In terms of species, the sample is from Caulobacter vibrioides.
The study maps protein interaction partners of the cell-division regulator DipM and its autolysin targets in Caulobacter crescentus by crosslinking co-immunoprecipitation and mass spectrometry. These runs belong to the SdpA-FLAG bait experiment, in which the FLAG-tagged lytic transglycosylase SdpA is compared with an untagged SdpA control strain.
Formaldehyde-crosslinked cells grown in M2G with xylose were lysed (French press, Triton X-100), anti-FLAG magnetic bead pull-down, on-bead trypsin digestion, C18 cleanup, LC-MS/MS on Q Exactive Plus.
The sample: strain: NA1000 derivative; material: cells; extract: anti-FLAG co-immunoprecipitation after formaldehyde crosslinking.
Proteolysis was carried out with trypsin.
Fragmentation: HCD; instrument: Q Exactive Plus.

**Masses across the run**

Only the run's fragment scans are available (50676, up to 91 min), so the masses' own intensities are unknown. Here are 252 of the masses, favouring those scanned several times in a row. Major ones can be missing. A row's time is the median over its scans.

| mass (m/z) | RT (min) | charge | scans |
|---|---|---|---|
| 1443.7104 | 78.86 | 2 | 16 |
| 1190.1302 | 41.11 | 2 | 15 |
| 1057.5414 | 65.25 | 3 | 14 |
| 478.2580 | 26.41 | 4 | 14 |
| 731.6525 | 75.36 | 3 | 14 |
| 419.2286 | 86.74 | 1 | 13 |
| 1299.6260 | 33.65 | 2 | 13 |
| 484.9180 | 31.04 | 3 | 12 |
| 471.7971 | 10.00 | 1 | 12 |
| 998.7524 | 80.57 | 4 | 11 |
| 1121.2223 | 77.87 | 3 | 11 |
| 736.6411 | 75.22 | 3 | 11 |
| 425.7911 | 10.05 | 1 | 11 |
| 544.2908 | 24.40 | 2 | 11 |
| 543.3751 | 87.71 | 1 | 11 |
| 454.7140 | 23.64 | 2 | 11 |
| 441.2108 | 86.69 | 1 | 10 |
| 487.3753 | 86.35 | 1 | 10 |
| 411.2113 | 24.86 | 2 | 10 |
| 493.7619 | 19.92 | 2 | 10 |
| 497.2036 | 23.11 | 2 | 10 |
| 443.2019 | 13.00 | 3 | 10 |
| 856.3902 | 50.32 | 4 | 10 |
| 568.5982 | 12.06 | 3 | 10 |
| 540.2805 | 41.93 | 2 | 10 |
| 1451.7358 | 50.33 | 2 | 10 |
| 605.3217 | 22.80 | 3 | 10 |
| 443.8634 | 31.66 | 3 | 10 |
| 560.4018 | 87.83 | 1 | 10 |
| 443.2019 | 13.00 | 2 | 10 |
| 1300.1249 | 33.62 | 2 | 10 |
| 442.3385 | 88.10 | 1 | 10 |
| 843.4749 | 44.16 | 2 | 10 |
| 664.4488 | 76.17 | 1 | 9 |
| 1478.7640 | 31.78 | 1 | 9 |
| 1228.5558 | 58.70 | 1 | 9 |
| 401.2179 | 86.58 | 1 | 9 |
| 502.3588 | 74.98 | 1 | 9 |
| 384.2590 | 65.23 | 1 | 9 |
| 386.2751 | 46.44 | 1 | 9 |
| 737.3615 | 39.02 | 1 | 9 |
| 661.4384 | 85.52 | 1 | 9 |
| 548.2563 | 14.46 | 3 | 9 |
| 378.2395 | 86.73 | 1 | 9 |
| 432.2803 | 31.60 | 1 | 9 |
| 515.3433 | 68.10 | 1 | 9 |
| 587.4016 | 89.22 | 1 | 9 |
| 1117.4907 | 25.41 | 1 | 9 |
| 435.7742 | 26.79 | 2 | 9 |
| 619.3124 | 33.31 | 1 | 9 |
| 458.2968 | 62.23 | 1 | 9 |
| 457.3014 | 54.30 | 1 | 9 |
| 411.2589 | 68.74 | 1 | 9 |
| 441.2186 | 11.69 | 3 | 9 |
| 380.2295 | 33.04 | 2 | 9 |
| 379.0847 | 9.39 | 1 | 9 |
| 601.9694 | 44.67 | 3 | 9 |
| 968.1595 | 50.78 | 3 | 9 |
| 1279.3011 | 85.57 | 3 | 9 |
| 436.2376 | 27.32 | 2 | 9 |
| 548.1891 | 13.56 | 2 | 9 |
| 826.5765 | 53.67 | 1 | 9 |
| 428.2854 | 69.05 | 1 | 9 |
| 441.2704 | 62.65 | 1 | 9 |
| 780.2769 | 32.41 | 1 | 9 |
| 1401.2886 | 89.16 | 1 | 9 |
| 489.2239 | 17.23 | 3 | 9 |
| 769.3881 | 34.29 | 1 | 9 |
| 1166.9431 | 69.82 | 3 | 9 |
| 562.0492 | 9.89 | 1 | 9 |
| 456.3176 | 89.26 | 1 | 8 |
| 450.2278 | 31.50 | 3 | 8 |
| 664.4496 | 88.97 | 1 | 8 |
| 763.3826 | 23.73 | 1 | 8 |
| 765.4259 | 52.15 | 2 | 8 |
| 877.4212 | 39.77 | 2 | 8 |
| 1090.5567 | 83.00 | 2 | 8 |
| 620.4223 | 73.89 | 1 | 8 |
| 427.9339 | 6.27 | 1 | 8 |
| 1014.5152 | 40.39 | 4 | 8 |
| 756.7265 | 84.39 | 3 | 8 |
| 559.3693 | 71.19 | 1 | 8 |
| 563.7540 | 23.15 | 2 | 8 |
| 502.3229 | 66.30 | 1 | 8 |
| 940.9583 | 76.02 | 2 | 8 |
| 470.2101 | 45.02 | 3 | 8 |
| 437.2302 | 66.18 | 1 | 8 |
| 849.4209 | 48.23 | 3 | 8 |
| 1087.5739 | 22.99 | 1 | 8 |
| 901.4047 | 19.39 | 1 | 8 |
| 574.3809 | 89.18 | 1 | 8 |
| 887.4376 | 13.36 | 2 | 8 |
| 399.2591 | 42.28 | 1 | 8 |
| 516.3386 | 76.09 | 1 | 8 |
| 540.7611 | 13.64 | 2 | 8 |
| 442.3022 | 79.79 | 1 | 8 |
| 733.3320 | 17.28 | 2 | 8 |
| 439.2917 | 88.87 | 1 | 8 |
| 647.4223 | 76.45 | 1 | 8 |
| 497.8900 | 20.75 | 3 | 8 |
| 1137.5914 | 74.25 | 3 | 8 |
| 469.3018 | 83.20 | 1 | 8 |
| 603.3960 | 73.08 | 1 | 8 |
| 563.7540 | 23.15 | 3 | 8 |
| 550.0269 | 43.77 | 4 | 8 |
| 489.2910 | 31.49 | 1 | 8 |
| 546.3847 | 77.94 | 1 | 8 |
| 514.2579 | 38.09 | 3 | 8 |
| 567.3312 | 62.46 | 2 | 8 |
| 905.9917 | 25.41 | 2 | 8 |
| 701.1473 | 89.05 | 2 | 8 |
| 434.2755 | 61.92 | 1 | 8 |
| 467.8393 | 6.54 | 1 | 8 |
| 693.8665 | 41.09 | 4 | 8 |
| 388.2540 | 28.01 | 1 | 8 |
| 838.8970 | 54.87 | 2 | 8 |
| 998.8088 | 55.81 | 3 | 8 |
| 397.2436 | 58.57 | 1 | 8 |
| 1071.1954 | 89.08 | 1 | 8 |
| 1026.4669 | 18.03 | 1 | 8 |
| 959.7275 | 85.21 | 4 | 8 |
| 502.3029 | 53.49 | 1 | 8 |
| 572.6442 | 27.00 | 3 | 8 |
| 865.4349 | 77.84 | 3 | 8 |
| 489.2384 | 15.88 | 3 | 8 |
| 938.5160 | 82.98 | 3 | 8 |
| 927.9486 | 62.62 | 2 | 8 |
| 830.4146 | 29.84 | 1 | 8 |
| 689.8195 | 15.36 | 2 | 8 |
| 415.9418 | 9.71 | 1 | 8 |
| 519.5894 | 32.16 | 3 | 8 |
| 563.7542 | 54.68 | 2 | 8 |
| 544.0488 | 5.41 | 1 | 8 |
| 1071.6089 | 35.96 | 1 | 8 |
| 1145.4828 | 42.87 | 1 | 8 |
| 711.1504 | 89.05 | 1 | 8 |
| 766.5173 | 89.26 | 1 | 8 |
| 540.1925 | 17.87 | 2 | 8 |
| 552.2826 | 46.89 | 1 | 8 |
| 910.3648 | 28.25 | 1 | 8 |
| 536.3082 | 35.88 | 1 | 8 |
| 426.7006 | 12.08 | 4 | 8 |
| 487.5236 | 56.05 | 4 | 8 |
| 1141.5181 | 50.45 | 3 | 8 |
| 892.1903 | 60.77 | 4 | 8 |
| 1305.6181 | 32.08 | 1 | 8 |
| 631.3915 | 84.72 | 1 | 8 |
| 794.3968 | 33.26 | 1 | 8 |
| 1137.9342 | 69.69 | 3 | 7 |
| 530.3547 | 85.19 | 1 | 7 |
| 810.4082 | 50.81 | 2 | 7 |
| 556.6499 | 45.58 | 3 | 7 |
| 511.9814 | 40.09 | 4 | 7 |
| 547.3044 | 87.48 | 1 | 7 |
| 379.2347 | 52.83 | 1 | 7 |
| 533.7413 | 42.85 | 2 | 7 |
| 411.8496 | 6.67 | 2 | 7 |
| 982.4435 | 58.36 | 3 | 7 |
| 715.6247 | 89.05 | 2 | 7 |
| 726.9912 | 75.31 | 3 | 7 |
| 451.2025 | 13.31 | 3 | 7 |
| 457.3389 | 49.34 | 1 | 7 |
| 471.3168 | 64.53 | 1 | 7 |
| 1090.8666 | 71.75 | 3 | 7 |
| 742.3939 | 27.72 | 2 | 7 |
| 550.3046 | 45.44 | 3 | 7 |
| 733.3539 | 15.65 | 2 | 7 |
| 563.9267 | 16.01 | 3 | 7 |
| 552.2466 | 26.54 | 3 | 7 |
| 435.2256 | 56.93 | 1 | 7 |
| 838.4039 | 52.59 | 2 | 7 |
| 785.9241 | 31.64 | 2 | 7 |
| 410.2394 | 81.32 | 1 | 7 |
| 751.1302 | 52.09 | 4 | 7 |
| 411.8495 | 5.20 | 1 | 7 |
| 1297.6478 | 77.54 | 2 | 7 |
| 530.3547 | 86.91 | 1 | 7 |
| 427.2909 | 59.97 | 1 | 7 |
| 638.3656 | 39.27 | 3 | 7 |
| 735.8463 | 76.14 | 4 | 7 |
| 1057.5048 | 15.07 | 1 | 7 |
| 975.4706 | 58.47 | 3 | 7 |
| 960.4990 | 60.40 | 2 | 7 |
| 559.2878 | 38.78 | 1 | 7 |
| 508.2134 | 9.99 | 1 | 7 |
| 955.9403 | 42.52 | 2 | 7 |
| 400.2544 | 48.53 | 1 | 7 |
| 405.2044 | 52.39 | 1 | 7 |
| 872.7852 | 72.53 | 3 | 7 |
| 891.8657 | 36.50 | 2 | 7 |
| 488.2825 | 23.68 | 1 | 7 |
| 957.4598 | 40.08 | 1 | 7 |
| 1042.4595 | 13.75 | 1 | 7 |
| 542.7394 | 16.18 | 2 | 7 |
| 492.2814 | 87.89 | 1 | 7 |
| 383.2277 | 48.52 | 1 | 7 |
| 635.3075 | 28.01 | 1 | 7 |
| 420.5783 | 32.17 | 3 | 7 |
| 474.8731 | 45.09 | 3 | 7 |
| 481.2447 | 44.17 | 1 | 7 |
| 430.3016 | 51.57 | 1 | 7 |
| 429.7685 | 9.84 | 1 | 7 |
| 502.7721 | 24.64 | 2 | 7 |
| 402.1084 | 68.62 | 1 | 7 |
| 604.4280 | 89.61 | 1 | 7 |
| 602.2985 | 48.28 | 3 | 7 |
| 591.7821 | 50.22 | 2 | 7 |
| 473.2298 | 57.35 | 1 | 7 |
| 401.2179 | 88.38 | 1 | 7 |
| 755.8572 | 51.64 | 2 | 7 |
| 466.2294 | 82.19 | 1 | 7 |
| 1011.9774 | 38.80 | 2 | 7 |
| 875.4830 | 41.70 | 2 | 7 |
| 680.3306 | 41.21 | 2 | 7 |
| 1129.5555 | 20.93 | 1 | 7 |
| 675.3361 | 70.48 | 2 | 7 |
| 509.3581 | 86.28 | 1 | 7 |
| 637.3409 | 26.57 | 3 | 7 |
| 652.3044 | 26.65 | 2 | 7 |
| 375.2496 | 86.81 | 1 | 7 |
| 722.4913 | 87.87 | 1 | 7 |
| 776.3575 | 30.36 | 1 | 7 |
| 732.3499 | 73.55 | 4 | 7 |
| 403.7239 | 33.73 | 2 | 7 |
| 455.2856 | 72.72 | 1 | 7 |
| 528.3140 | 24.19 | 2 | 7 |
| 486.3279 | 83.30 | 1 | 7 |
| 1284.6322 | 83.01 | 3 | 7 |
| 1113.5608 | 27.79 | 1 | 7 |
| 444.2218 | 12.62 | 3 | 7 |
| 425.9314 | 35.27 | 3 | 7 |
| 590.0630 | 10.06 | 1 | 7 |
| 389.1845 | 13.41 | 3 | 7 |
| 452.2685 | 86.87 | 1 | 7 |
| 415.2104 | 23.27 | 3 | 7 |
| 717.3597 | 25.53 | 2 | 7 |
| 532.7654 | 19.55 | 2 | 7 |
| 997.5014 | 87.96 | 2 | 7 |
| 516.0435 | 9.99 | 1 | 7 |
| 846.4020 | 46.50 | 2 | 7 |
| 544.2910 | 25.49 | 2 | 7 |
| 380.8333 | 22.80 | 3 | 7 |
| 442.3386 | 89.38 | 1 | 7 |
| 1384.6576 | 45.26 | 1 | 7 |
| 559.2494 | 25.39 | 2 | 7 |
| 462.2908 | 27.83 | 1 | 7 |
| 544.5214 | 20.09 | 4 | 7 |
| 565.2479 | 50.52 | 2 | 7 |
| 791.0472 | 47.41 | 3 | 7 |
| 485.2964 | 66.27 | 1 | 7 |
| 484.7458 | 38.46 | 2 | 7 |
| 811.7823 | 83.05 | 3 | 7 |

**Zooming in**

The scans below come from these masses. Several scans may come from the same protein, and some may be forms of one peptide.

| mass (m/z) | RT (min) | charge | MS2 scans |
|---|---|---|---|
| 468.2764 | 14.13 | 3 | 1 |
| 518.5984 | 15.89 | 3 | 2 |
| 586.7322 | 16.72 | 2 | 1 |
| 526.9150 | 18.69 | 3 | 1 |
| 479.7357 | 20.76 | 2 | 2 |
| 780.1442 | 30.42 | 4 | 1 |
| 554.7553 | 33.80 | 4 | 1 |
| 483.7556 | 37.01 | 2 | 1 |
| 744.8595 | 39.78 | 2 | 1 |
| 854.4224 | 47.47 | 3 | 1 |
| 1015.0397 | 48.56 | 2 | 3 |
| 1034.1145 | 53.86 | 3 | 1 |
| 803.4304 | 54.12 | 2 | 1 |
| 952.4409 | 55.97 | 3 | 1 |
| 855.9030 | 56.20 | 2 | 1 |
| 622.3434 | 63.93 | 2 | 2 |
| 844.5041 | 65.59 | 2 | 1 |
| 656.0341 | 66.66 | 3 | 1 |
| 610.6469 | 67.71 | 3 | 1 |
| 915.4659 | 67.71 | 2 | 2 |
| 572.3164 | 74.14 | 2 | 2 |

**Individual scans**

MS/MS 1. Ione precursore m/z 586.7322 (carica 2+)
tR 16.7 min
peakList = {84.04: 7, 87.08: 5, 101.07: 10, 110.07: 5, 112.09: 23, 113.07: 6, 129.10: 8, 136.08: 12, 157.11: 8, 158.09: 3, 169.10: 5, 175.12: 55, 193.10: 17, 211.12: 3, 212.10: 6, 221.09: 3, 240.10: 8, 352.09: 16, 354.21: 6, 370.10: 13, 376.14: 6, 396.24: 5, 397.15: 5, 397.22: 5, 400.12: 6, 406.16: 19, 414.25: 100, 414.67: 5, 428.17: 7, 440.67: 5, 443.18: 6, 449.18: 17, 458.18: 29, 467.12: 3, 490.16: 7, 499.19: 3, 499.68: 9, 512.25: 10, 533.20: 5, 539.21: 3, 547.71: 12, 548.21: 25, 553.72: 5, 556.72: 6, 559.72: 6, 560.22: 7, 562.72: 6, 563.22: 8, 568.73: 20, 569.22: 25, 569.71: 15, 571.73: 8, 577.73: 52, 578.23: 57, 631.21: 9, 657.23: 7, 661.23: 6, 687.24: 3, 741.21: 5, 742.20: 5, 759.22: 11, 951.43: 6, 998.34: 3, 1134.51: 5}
Assignment: no reliable match

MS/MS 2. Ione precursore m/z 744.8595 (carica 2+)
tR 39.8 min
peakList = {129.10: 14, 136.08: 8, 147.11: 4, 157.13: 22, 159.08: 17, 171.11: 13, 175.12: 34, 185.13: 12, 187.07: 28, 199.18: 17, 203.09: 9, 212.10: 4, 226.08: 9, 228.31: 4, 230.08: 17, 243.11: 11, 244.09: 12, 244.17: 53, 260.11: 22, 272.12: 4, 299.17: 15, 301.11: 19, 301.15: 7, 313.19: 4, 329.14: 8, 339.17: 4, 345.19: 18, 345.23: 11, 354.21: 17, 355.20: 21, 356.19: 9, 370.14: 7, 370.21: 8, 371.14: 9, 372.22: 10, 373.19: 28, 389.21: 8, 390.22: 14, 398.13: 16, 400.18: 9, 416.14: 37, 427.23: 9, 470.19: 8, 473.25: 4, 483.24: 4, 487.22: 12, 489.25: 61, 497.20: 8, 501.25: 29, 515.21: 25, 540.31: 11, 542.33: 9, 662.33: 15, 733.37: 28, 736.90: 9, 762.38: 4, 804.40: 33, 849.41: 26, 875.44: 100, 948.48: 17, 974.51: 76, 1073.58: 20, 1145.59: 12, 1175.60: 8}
Assignment: DAGGDVVAAAC[Carbamidomethyl]IVDR 99%
Protein: Orotate phosphoribosyltransferase (pyrE, B8H621)
Annotation:
m/z 175.12: y1
m/z 389.21: y3
m/z 662.33: y5
m/z 733.37: y6
m/z 804.40: y7
m/z 875.44: y8
m/z 974.51: y9
m/z 1073.58: y10
m/z 187.07: b2
m/z 244.09: b3
m/z 301.11: b4
m/z 416.14: b5
m/z 515.21: b6
m/z 226.08: b3-H2O
m/z 398.13: b5-H2O
m/z 497.20: b6-H2O
m/z 159.08: a2
m/z 487.22: a6
m/z 171.11: int. VA
m/z 230.08: int. GGD
m/z 272.12: int. GDV
m/z 313.19: int. VAAA
m/z 329.14: int. GGDV
m/z 373.19: int. C[Carbamidomethyl]IV

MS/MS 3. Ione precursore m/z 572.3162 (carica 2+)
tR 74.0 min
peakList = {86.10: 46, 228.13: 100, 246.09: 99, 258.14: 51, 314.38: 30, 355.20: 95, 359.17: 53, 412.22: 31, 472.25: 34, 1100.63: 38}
Assignment: MNLILFGPPAA 99%
Protein: Adenylate kinase (adk, B8H4F5)
Annotation:
m/z 258.14: y3
m/z 355.20: y4
m/z 412.22: y5
m/z 246.09: b2
m/z 359.17: b3
m/z 472.25: b4
m/z 86.10: immonium L/I

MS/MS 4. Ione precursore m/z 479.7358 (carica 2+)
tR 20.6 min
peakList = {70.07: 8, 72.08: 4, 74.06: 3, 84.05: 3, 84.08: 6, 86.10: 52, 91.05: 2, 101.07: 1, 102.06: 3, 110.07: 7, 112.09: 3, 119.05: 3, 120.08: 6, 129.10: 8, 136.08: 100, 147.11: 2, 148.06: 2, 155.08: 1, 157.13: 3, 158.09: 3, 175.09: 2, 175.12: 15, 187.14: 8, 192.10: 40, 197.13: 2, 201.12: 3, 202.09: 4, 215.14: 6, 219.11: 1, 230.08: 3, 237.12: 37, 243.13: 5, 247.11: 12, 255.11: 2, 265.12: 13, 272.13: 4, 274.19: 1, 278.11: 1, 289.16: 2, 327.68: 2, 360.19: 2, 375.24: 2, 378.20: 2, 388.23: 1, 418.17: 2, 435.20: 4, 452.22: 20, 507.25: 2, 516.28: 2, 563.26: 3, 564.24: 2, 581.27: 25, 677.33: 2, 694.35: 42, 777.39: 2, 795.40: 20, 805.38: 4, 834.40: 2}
Assignment: YTLEYNR 99%
Protein: ATP synthase gamma chain (atpG, B8H5I1)
Annotation:
m/z 175.12: y1
m/z 289.16: y2
m/z 452.22: y3
m/z 581.27: y4
m/z 694.35: y5
m/z 795.40: y6
m/z 265.12: b2
m/z 378.20: b3
m/z 158.09: y1-NH3
m/z 272.13: y2-NH3
m/z 435.20: y3-NH3
m/z 563.26: y4-H2O
m/z 564.24: y4-NH3
m/z 677.33: y5-NH3
m/z 777.39: y6-H2O
m/z 247.11: b2-H2O
m/z 360.19: b3-H2O
m/z 237.12: a2
m/z 187.14: int. TL-CO
m/z 197.13: int. TL-H2O
m/z 215.14: int. TL
m/z 243.13: int. LE
m/z 278.11: int. YN
m/z 74.06: immonium T
m/z 84.05: immonium E-H2O
m/z 86.10: immonium L/I
m/z 102.06: immonium E
m/z 112.09: immonium R-NH3
m/z 136.08: immonium Y

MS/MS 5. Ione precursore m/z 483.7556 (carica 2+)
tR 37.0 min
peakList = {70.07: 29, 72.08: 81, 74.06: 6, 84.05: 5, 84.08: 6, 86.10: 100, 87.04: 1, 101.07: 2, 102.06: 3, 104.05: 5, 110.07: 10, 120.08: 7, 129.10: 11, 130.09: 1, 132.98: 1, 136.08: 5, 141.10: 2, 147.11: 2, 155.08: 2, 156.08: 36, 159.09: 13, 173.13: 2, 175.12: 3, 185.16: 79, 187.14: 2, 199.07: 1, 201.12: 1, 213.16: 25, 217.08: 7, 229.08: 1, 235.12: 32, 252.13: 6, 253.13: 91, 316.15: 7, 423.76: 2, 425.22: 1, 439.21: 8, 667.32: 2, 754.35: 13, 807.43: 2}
Assignment: VLSEVWPH 99%
Protein: Uncharacterized protein (CCNA_02100, A0A0H3CB36)
Annotation:
m/z 156.08: y1
m/z 253.13: y2
m/z 439.21: y3
m/z 667.32: y5
m/z 754.35: y6
m/z 213.16: b2
m/z 235.12: y2-H2O
m/z 425.22: y7-H2O 2+
m/z 185.16: a2
m/z 173.13: int. LS-CO
m/z 199.07: int. SE-H2O
m/z 201.12: int. LS
m/z 217.08: int. SE
m/z 316.15: int. SEV
m/z 70.07: immonium P
m/z 72.08: immonium V
m/z 84.05: immonium E-H2O
m/z 86.10: immonium L/I
m/z 102.06: immonium E
m/z 110.07: immonium H
m/z 159.09: immonium W

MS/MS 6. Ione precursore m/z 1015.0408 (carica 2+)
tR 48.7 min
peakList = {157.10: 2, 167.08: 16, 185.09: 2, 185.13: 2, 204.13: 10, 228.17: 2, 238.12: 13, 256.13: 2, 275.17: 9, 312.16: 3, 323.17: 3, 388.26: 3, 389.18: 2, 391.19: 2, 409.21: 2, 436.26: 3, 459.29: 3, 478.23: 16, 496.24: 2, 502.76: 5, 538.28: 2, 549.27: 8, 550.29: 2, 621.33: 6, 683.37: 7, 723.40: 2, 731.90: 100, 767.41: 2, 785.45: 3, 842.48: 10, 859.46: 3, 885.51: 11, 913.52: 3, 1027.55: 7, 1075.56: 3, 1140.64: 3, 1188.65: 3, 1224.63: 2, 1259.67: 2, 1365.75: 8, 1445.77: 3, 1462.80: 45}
Assignment: no reliable match

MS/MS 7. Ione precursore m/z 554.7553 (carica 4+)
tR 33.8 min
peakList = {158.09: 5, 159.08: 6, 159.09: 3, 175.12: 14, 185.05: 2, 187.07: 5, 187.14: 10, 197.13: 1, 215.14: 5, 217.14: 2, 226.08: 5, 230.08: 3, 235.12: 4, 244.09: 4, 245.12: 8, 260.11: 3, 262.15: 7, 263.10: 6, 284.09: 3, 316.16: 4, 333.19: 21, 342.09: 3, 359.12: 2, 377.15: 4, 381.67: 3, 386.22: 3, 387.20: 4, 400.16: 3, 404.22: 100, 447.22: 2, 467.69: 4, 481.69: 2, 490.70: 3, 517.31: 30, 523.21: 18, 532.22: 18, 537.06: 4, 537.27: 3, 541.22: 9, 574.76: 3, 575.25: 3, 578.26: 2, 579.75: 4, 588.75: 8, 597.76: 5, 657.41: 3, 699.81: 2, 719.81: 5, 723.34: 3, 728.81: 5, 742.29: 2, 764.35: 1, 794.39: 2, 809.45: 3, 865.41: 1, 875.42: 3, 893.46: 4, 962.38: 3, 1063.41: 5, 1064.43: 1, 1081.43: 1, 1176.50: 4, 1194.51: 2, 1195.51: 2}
Assignment: EGDPHSHGYTLFDNEIAASR 99%
Protein: Transketolase (CCNA_03735, A0A0H3CFS6)
Annotation:
m/z 175.12: y1
m/z 262.15: y2
m/z 333.19: y3
m/z 404.22: y4
m/z 517.31: y5
m/z 875.42: y8
m/z 187.07: b2
m/z 490.70: b9 2+
m/z 1081.43: b10
m/z 541.22: b10 2+
m/z 1194.51: b11
m/z 597.76: b11 2+
m/z 728.81: b13 2+
m/z 158.09: y1-NH3
m/z 245.12: y2-NH3
m/z 316.16: y3-NH3
m/z 386.22: y4-H2O
m/z 387.20: y4-NH3
m/z 284.09: b3-H2O
m/z 742.29: b7-H2O
m/z 400.16: b8-H2O 2+
m/z 962.38: b9-H2O
m/z 481.69: b9-H2O 2+
m/z 1063.41: b10-H2O
m/z 532.22: b10-H2O 2+
m/z 1176.50: b11-H2O
m/z 588.75: b11-H2O 2+
m/z 719.81: b13-H2O 2+
m/z 159.08: a2
m/z 187.14: int. TL-CO
m/z 197.13: int. TL-H2O
m/z 215.14: int. TL
m/z 226.08: int. NE-H2O
m/z 230.08: int. DN
m/z 235.12: int. PH
m/z 244.09: int. NE
m/z 263.10: int. FD
m/z 359.12: int. DNE
m/z 377.15: int. FDN
m/z 1195.51: b11 isotope

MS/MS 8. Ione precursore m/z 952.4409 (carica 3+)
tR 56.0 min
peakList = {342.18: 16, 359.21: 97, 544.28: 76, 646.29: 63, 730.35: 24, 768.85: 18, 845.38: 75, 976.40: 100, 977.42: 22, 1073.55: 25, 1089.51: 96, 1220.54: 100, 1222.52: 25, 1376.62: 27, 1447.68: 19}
Assignment: TPLEHGGETWNSVAGVMLMDADGQPSR 90%
Protein: histidine kinase (CCNA_03675, A0A0H3CCT3)
Annotation:
m/z 359.21: y3
m/z 544.28: y5
m/z 730.35: y7
m/z 845.38: y8
m/z 976.40: y9
m/z 1089.51: y10
m/z 1220.54: y11
m/z 1376.62: y13
m/z 1447.68: y14
m/z 768.85: b15 2+
m/z 342.18: y3-NH3
m/z 646.29: b12-H2O 2+

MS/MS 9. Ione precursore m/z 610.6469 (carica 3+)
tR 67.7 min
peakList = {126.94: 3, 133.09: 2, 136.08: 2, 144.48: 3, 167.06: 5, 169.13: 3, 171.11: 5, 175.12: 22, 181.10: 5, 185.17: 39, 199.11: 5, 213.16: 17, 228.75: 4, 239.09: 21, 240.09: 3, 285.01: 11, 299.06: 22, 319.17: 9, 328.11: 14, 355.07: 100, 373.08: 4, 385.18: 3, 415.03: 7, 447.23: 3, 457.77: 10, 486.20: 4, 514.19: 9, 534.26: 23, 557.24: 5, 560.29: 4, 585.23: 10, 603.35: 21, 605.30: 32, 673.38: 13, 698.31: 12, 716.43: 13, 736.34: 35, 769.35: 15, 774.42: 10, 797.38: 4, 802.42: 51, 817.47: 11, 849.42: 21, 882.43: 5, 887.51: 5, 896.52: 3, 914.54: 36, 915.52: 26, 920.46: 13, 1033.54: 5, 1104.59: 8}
Assignment: IVPDDWALALMASQGSR 99%
Protein: Ketoacyl reductase hetN (hetN, A0A0H3C620)
Annotation:
m/z 175.12: y1
m/z 319.17: y3
m/z 447.23: y4
m/z 534.26: y5
m/z 605.30: y6
m/z 736.34: y7
m/z 849.42: y8
m/z 920.46: y9
m/z 1033.54: y10
m/z 1104.59: y11
m/z 213.16: b2
m/z 797.38: b7
m/z 185.17: a2
m/z 328.11: int. PDD
m/z 514.19: int. PDDW
m/z 585.23: int. PDDWA
m/z 698.31: int. PDDWAL
Another precursor seems to contribute: RQAFGLELPTLSILDR, 3+, precursor 610.35. Ions: b5 560.29, y5 603.35, b6 673.38, y6 716.43, b7 802.42, y7 817.47, y8 914.54

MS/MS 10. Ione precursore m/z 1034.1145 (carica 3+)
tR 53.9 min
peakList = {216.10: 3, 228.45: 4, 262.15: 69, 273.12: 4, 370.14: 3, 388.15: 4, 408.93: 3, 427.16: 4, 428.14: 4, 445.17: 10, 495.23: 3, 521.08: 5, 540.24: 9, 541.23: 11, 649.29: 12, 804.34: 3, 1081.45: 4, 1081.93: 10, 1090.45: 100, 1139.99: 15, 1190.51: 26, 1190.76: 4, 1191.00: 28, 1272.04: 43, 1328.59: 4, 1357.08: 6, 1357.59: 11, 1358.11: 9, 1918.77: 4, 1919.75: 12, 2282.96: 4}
Assignment: GDNTGIYTVPAGC[Carbamidomethyl]YFFMGDNRDNSADSR 90%
Protein: Signal peptidase I (CCNA_01629, A0A0H3C8K1)
Annotation:
m/z 262.15: y2
m/z 649.29: y6
m/z 1090.45: y19 2+
m/z 1139.99: y20 2+
m/z 1190.51: y21 2+
m/z 1272.04: y22 2+
m/z 1328.59: y23 2+
m/z 1357.08: y24 2+
m/z 388.15: b4
m/z 445.17: b5
m/z 216.10: y4-NH3 2+
m/z 1081.45: y19-H2O 2+
m/z 1081.93: y19-NH3 2+
m/z 370.14: b4-H2O
m/z 427.16: b5-H2O
m/z 428.14: b5-NH3
m/z 540.24: b6-H2O
m/z 541.23: b6-NH3
m/z 273.12: int. NTG
m/z 1357.59: y24 2+ isotope

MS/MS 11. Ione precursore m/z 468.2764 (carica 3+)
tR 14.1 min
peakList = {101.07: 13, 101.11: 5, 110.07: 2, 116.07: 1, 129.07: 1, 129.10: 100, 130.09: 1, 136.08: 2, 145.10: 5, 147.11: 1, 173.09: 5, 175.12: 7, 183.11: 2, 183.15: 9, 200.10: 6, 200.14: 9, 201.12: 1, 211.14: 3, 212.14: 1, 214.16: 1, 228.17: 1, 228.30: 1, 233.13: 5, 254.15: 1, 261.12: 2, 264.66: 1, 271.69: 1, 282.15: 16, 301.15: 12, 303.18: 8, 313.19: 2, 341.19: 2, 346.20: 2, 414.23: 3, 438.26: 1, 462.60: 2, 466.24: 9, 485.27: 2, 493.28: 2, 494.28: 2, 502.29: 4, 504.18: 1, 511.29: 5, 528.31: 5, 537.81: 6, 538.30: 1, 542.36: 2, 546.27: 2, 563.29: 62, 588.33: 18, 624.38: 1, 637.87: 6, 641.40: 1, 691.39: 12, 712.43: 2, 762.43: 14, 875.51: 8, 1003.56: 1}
Assignment: KVTAQLAKPYAGR 99%
Protein: ATP synthase gamma chain (atpG, B8H5I1)
Annotation:
m/z 175.12: y1
m/z 303.18: y3
m/z 466.24: y4
m/z 563.29: y5
m/z 282.15: y5 2+
m/z 691.39: y6
m/z 346.20: y6 2+
m/z 762.43: y7
m/z 875.51: y8
m/z 438.26: y8 2+
m/z 1003.56: y9
m/z 502.29: y9 2+
m/z 537.81: y10 2+
m/z 588.33: y11 2+
m/z 637.87: y12 2+
m/z 228.17: b2
m/z 528.31: b5
m/z 264.66: b5 2+
m/z 641.40: b6
m/z 712.43: b7
m/z 546.27: y5-NH3
m/z 211.14: b2-NH3
m/z 511.29: b5-NH3
m/z 624.38: b6-NH3
m/z 101.11: a1
m/z 462.60: precursor-NH3 3+
m/z 129.07: int. AG
m/z 145.10: int. TA-CO
m/z 173.09: int. TA
m/z 183.11: int. VT-H2O
m/z 200.10: int. AQ
m/z 200.14: int. AK
m/z 201.12: int. VT
m/z 233.13: int. PY-CO
m/z 261.12: int. PY
m/z 301.15: int. TAQ
m/z 313.19: int. AQL
m/z 101.07: immonium Q
m/z 136.08: immonium Y

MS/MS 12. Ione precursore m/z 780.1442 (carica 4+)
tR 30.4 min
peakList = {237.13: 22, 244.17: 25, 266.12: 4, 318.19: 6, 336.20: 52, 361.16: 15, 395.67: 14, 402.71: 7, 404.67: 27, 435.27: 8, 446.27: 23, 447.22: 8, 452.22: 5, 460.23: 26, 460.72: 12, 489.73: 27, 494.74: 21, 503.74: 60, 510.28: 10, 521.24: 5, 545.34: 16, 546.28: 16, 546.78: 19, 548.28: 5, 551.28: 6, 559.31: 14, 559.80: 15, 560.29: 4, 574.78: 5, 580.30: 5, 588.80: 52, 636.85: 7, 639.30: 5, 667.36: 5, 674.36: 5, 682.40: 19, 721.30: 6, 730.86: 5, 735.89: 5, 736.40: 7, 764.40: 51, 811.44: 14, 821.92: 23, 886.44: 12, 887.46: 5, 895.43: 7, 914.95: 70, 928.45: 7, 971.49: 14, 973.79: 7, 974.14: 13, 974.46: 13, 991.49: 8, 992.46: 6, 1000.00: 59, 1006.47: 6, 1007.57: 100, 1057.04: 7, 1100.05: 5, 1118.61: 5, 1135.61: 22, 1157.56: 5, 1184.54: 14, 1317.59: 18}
Assignment: VVHVMTHDSIGLGEDGPTHQPVEHVASLR 99%
Protein: Transketolase (CCNA_03735, A0A0H3CFS6)
Annotation:
m/z 446.27: y4
m/z 545.34: y5
m/z 682.40: y6
m/z 811.44: y7
m/z 1007.57: y9
m/z 1135.61: y10
m/z 636.85: y11 2+
m/z 735.89: y13 2+
m/z 764.40: y14 2+
m/z 821.92: y15 2+
m/z 548.28: y15 3+
m/z 886.44: y16 2+
m/z 914.95: y17 2+
m/z 971.49: y18 2+
m/z 1000.00: y19 2+
m/z 1100.05: y21 2+
m/z 1157.56: y22 2+
m/z 973.79: y27 3+
m/z 336.20: b3
m/z 435.27: b4
m/z 667.36: b6
m/z 402.71: b7 2+
m/z 460.23: b8 2+
m/z 1006.47: b9
m/z 503.74: b9 2+
m/z 560.29: b10 2+
m/z 588.80: b11 2+
m/z 1118.61: y10-NH3
m/z 559.31: y10-H2O 2+
m/z 559.80: y10-NH3 2+
m/z 991.49: y19-NH3 2+
m/z 318.19: b3-H2O
m/z 494.74: b9-H2O 2+
m/z 551.28: b10-H2O 2+
m/z 237.13: int. VH
m/z 266.12: int. HQ
m/z 736.40: y13 2+ isotope

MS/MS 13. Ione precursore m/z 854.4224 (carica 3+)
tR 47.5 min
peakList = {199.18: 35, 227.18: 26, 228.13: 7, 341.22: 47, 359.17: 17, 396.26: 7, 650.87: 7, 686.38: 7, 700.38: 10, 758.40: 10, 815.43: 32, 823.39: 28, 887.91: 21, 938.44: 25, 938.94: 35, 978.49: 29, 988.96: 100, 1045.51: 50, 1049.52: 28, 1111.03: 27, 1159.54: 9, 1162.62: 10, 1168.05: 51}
Assignment: ILNMLTTETYTAYREETVQER 90%
Protein: Holdfast attachment protein (hfaE, A0A0H3C9U6)
Annotation:
m/z 823.39: y13 2+
m/z 887.91: y14 2+
m/z 938.44: y15 2+
m/z 988.96: y16 2+
m/z 1045.51: y17 2+
m/z 1111.03: y18 2+
m/z 1168.05: y19 2+
m/z 227.18: b2
m/z 341.22: b3
m/z 1159.54: y19-NH3 2+
m/z 199.18: a2
m/z 228.13: int. LN
m/z 359.17: int. LNM
m/z 938.94: y15 2+ isotope
Another precursor seems to contribute: LGDKGDKLFTGPVAIAYGPDAVSAAK, 3+, precursor 854.46. Ions: y8 758.40, y9 815.43, y10 978.49, y11 1049.52

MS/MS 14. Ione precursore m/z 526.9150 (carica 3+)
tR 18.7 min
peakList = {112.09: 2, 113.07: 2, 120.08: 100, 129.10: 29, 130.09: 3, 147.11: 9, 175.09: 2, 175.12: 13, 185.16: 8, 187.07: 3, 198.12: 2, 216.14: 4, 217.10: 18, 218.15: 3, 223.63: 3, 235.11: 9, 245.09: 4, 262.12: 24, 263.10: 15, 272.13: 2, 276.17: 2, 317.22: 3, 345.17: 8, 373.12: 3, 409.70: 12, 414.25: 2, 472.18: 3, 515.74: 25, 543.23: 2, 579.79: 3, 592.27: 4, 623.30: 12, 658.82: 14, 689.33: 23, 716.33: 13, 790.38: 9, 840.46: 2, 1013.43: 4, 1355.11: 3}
Assignment: FDASKPDWADRDR 99%
Protein: Transketolase (CCNA_03735, A0A0H3CFS6)
Annotation:
m/z 175.12: y1
m/z 223.63: y3 2+
m/z 409.70: y6 2+
m/z 515.74: y8 2+
m/z 579.79: y9 2+
m/z 623.30: y10 2+
m/z 658.82: y11 2+
m/z 716.33: y12 2+
m/z 263.10: b2
m/z 245.09: b2-H2O
m/z 235.11: a2
m/z 187.07: int. DA
m/z 198.12: int. SK-H2O
m/z 216.14: int. SK
m/z 112.09: immonium R-NH3
m/z 120.08: immonium F

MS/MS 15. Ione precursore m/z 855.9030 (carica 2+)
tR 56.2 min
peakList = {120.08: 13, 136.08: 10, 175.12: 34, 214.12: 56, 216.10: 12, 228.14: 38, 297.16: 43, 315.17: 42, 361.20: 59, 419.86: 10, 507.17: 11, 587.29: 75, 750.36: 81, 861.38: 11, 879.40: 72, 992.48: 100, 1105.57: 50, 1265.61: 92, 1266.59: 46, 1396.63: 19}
Assignment: VNTMC[Carbamidomethyl]LIEYPEWR 99%
Protein: Ferritin superfamily protein (CCNA_00592, A0A0H3C532)
Annotation:
m/z 175.12: y1
m/z 361.20: y2
m/z 587.29: y4
m/z 750.36: y5
m/z 879.40: y6
m/z 992.48: y7
m/z 1105.57: y8
m/z 1265.61: y9
m/z 1396.63: y10
m/z 214.12: b2
m/z 315.17: b3
m/z 861.38: y6-H2O
m/z 297.16: b3-H2O
m/z 216.10: int. NT
m/z 507.17: int. NTMC[Carbamidomethyl]
m/z 136.08: immonium Y

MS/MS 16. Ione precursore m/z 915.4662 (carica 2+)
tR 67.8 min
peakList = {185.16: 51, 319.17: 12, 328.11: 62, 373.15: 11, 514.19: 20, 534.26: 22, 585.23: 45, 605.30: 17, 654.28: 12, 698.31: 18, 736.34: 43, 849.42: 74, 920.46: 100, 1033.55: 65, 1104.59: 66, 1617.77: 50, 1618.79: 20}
The same neutral mass as scan 9, in a different charge state and at about the same time. Recurring here: scan 9's y3, y5, y6, y7, y8, y9, y10 and y11.
Assignment: IVPDDWALALMASQGSR 99%
Protein: Ketoacyl reductase hetN (hetN, A0A0H3C620)
Annotation:
m/z 319.17: y3
m/z 534.26: y5
m/z 605.30: y6
m/z 736.34: y7
m/z 849.42: y8
m/z 920.46: y9
m/z 1033.55: y10
m/z 1104.59: y11
m/z 1617.77: y15
m/z 185.16: a2
m/z 328.11: int. PDD
m/z 373.15: int. DWA
m/z 514.19: int. PDDW
m/z 585.23: int. PDDWA

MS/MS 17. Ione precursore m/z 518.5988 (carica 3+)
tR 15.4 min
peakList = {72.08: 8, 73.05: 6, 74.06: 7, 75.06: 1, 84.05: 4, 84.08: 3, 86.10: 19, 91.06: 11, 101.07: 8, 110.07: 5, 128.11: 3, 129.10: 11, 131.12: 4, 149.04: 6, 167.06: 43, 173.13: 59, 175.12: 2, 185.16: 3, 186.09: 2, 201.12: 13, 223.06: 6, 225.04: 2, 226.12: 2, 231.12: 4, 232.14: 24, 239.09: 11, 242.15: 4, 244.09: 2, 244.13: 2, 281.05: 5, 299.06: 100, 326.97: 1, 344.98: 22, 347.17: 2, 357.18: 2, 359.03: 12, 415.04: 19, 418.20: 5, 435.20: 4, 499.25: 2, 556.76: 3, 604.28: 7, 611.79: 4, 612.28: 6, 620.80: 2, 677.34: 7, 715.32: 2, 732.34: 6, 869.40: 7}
Assignment: TVLQDKHQWADGR 99%
Protein: Uncharacterized protein (CCNA_00877, A0A0H3C4U2)
Annotation:
m/z 175.12: y1
m/z 232.14: y2
m/z 347.17: y3
m/z 418.20: y4
m/z 604.28: y5
m/z 732.34: y6
m/z 869.40: y7
m/z 435.20: y7 2+
m/z 499.25: y8 2+
m/z 556.76: y9 2+
m/z 620.80: y10 2+
m/z 677.34: y11 2+
m/z 201.12: b2
m/z 715.32: y6-NH3
m/z 611.79: y10-H2O 2+
m/z 612.28: y10-NH3 2+
m/z 74.06: a1
m/z 173.13: a2
m/z 244.09: int. ADG
m/z 357.18: int. LQD
m/z 72.08: immonium V
m/z 84.05: immonium Q-NH3
m/z 84.08: immonium K-NH3
m/z 86.10: immonium L/I
m/z 101.07: immonium Q
m/z 110.07: immonium H

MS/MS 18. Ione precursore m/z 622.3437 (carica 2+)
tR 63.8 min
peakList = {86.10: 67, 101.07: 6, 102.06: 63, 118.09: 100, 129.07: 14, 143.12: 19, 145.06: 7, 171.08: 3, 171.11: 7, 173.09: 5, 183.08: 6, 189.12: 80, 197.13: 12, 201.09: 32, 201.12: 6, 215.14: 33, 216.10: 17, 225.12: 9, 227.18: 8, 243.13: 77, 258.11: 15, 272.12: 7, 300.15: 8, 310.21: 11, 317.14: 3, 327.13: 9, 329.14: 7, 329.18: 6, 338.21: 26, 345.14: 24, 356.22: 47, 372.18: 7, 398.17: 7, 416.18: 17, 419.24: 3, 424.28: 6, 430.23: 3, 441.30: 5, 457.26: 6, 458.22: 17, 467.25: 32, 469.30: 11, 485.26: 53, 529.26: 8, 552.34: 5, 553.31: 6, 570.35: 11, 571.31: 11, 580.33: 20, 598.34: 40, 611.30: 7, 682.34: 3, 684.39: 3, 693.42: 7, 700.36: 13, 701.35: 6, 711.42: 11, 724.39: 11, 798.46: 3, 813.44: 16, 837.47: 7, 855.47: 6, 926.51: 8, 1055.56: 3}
Assignment: ELIEIISGAEAV 99%
Protein: ATP synthase gamma chain (atpG, B8H5I1)
Annotation:
m/z 118.09: y1
m/z 189.12: y2
m/z 243.13: b2
m/z 356.22: b3
m/z 485.26: b4
m/z 598.34: b5
m/z 711.42: b6
m/z 798.46: b7
m/z 855.47: b8
m/z 926.51: b9
m/z 1055.56: b10
m/z 171.11: y2-H2O
m/z 300.15: y3-H2O
m/z 225.12: b2-H2O
m/z 338.21: b3-H2O
m/z 467.25: b4-H2O
m/z 580.33: b5-H2O
m/z 693.42: b6-H2O
m/z 837.47: b8-H2O
m/z 102.06: a1
m/z 215.14: a2
m/z 457.26: a4
m/z 570.35: a5
m/z 101.07: int. GA-CO
m/z 129.07: int. GA
m/z 145.06: int. SG
m/z 173.09: int. AE-CO
m/z 183.08: int. AE-H2O
m/z 201.09: int. AE
m/z 201.12: int. IS
m/z 216.10: int. SGA
m/z 227.18: int. LI
m/z 258.11: int. GAE
m/z 272.12: int. AEA
m/z 329.14: int. GAEA
m/z 329.18: int. ISGA
m/z 345.14: int. SGAE
m/z 469.30: int. LIEI
m/z 86.10: immonium L/I

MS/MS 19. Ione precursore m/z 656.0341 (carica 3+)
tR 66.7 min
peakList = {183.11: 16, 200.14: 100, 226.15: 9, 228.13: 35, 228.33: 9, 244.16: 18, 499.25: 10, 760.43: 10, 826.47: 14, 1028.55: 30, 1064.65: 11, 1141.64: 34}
Assignment: NLDGLAAAVLMASERPIPK 90%
Protein: Phosphoenolpyruvate carboxylase (ppc, Q9A871)
Annotation:
m/z 244.16: y2
m/z 826.47: y7
m/z 1028.55: y9
m/z 1141.64: y10
m/z 228.13: b2
m/z 226.15: y2-H2O
m/z 200.14: a2

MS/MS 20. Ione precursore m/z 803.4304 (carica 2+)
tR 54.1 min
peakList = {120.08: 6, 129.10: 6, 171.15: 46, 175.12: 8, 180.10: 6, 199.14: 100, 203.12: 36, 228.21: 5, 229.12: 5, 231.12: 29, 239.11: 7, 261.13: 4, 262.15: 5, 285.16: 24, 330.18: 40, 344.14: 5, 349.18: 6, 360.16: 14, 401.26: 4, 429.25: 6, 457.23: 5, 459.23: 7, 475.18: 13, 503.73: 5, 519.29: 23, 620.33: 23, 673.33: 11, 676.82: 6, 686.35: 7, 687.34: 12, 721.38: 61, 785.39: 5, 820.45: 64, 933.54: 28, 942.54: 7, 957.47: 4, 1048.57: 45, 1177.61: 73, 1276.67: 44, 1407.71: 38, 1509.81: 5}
Assignment: VVMVEDIVTTGLSSR 99%
Protein: Orotate phosphoribosyltransferase (pyrE, B8H621)
Annotation:
m/z 175.12: y1
m/z 262.15: y2
m/z 349.18: y3
m/z 519.29: y5
m/z 620.33: y6
m/z 721.38: y7
m/z 820.45: y8
m/z 933.54: y9
m/z 1048.57: y10
m/z 1177.61: y11
m/z 1276.67: y12
m/z 1407.71: y13
m/z 199.14: b2
m/z 330.18: b3
m/z 429.25: b4
m/z 673.33: b6
m/z 171.15: a2
m/z 401.26: a4
m/z 203.12: int. VM-CO
m/z 229.12: int. VE
m/z 231.12: int. VM
m/z 344.14: int. VED
m/z 360.16: int. MVE
m/z 457.23: int. VEDI
m/z 459.23: int. VMVE
m/z 475.18: int. MVED

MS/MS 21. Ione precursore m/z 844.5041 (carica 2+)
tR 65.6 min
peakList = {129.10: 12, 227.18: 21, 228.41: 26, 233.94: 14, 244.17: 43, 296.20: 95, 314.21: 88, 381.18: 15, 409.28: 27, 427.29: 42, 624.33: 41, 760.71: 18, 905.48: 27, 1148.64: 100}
Assignment: LSLLLPVVAGTPAPDPK 90%
Protein: Thiol:disulfide interchange protein DsbD (CCNA_00217, A0A0H3C693)
Annotation:
m/z 244.17: y2
m/z 624.33: y6
m/z 1148.64: y12
m/z 314.21: b3
m/z 427.29: b4
m/z 129.10: y1-H2O
m/z 296.20: b3-H2O
m/z 409.28: b4-H2O
m/z 227.18: int. LL
m/z 381.18: int. PAPD

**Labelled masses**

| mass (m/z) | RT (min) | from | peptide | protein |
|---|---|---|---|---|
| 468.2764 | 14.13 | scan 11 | KVTAQLAKPYAGR | atpG |
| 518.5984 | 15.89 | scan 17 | TVLQDKHQWADGR | Uncharacterized protein (A0A0H3C4U2) |
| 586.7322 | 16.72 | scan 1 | no label | - |
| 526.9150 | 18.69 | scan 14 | FDASKPDWADRDR | Transketolase (A0A0H3CFS6) |
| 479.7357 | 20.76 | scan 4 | YTLEYNR | atpG |
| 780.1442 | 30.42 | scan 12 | VVHVMTHDSIGLGEDGPTHQPVEHVASLR | Transketolase (A0A0H3CFS6) |
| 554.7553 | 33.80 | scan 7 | EGDPHSHGYTLFDNEIAASR | Transketolase (A0A0H3CFS6) |
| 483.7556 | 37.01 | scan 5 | VLSEVWPH | Uncharacterized protein (A0A0H3CB36) |
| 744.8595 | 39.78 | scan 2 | DAGGDVVAAAC[Carbamidomethyl]IVDR | pyrE |
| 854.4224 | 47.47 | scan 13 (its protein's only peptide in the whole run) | ILNMLTTETYTAYREETVQER | hfaE (rests on one peptide) |
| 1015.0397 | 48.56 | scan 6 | no label | - |
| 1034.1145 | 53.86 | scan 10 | GDNTGIYTVPAGC[Carbamidomethyl]YFFMGDNRDNSADSR | Signal peptidase I (A0A0H3C8K1) |
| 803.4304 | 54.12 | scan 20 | VVMVEDIVTTGLSSR | pyrE |
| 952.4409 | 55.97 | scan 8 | TPLEHGGETWNSVAGVMLMDADGQPSR | histidine kinase (A0A0H3CCT3) |
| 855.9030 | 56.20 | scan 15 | VNTMC[Carbamidomethyl]LIEYPEWR | Ferritin superfamily protein (A0A0H3C532) |
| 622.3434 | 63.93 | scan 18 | ELIEIISGAEAV | atpG |
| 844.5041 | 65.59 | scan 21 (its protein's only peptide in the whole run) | LSLLLPVVAGTPAPDPK | Thiol:disulfide interchange protein DsbD (A0A0H3C693) (rests on one peptide) |
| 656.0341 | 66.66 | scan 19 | NLDGLAAAVLMASERPIPK | ppc |
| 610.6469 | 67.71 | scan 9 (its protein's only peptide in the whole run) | IVPDDWALALMASQGSR | hetN (rests on one peptide) |
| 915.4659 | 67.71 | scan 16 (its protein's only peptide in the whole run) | IVPDDWALALMASQGSR | hetN (rests on one peptide) |
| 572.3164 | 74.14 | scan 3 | MNLILFGPPAA | adk |

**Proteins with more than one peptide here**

- Scans 2 and 20: 2 peptides of Orotate phosphoribosyltransferase (pyrE, B8H621). These scans cover residues 112-126 and 134-148 of its 194 residues.
- Scans 4, 11 and 18: 3 peptides of ATP synthase gamma chain (atpG, B8H5I1). These scans cover residues 123-135, 265-271 and 280-291 of its 291 residues.
- Scans 7, 12 and 14: 3 peptides of Transketolase (CCNA_03735, A0A0H3CFS6). These scans cover residues 48-60, 252-271 and 449-477 of its 653 residues.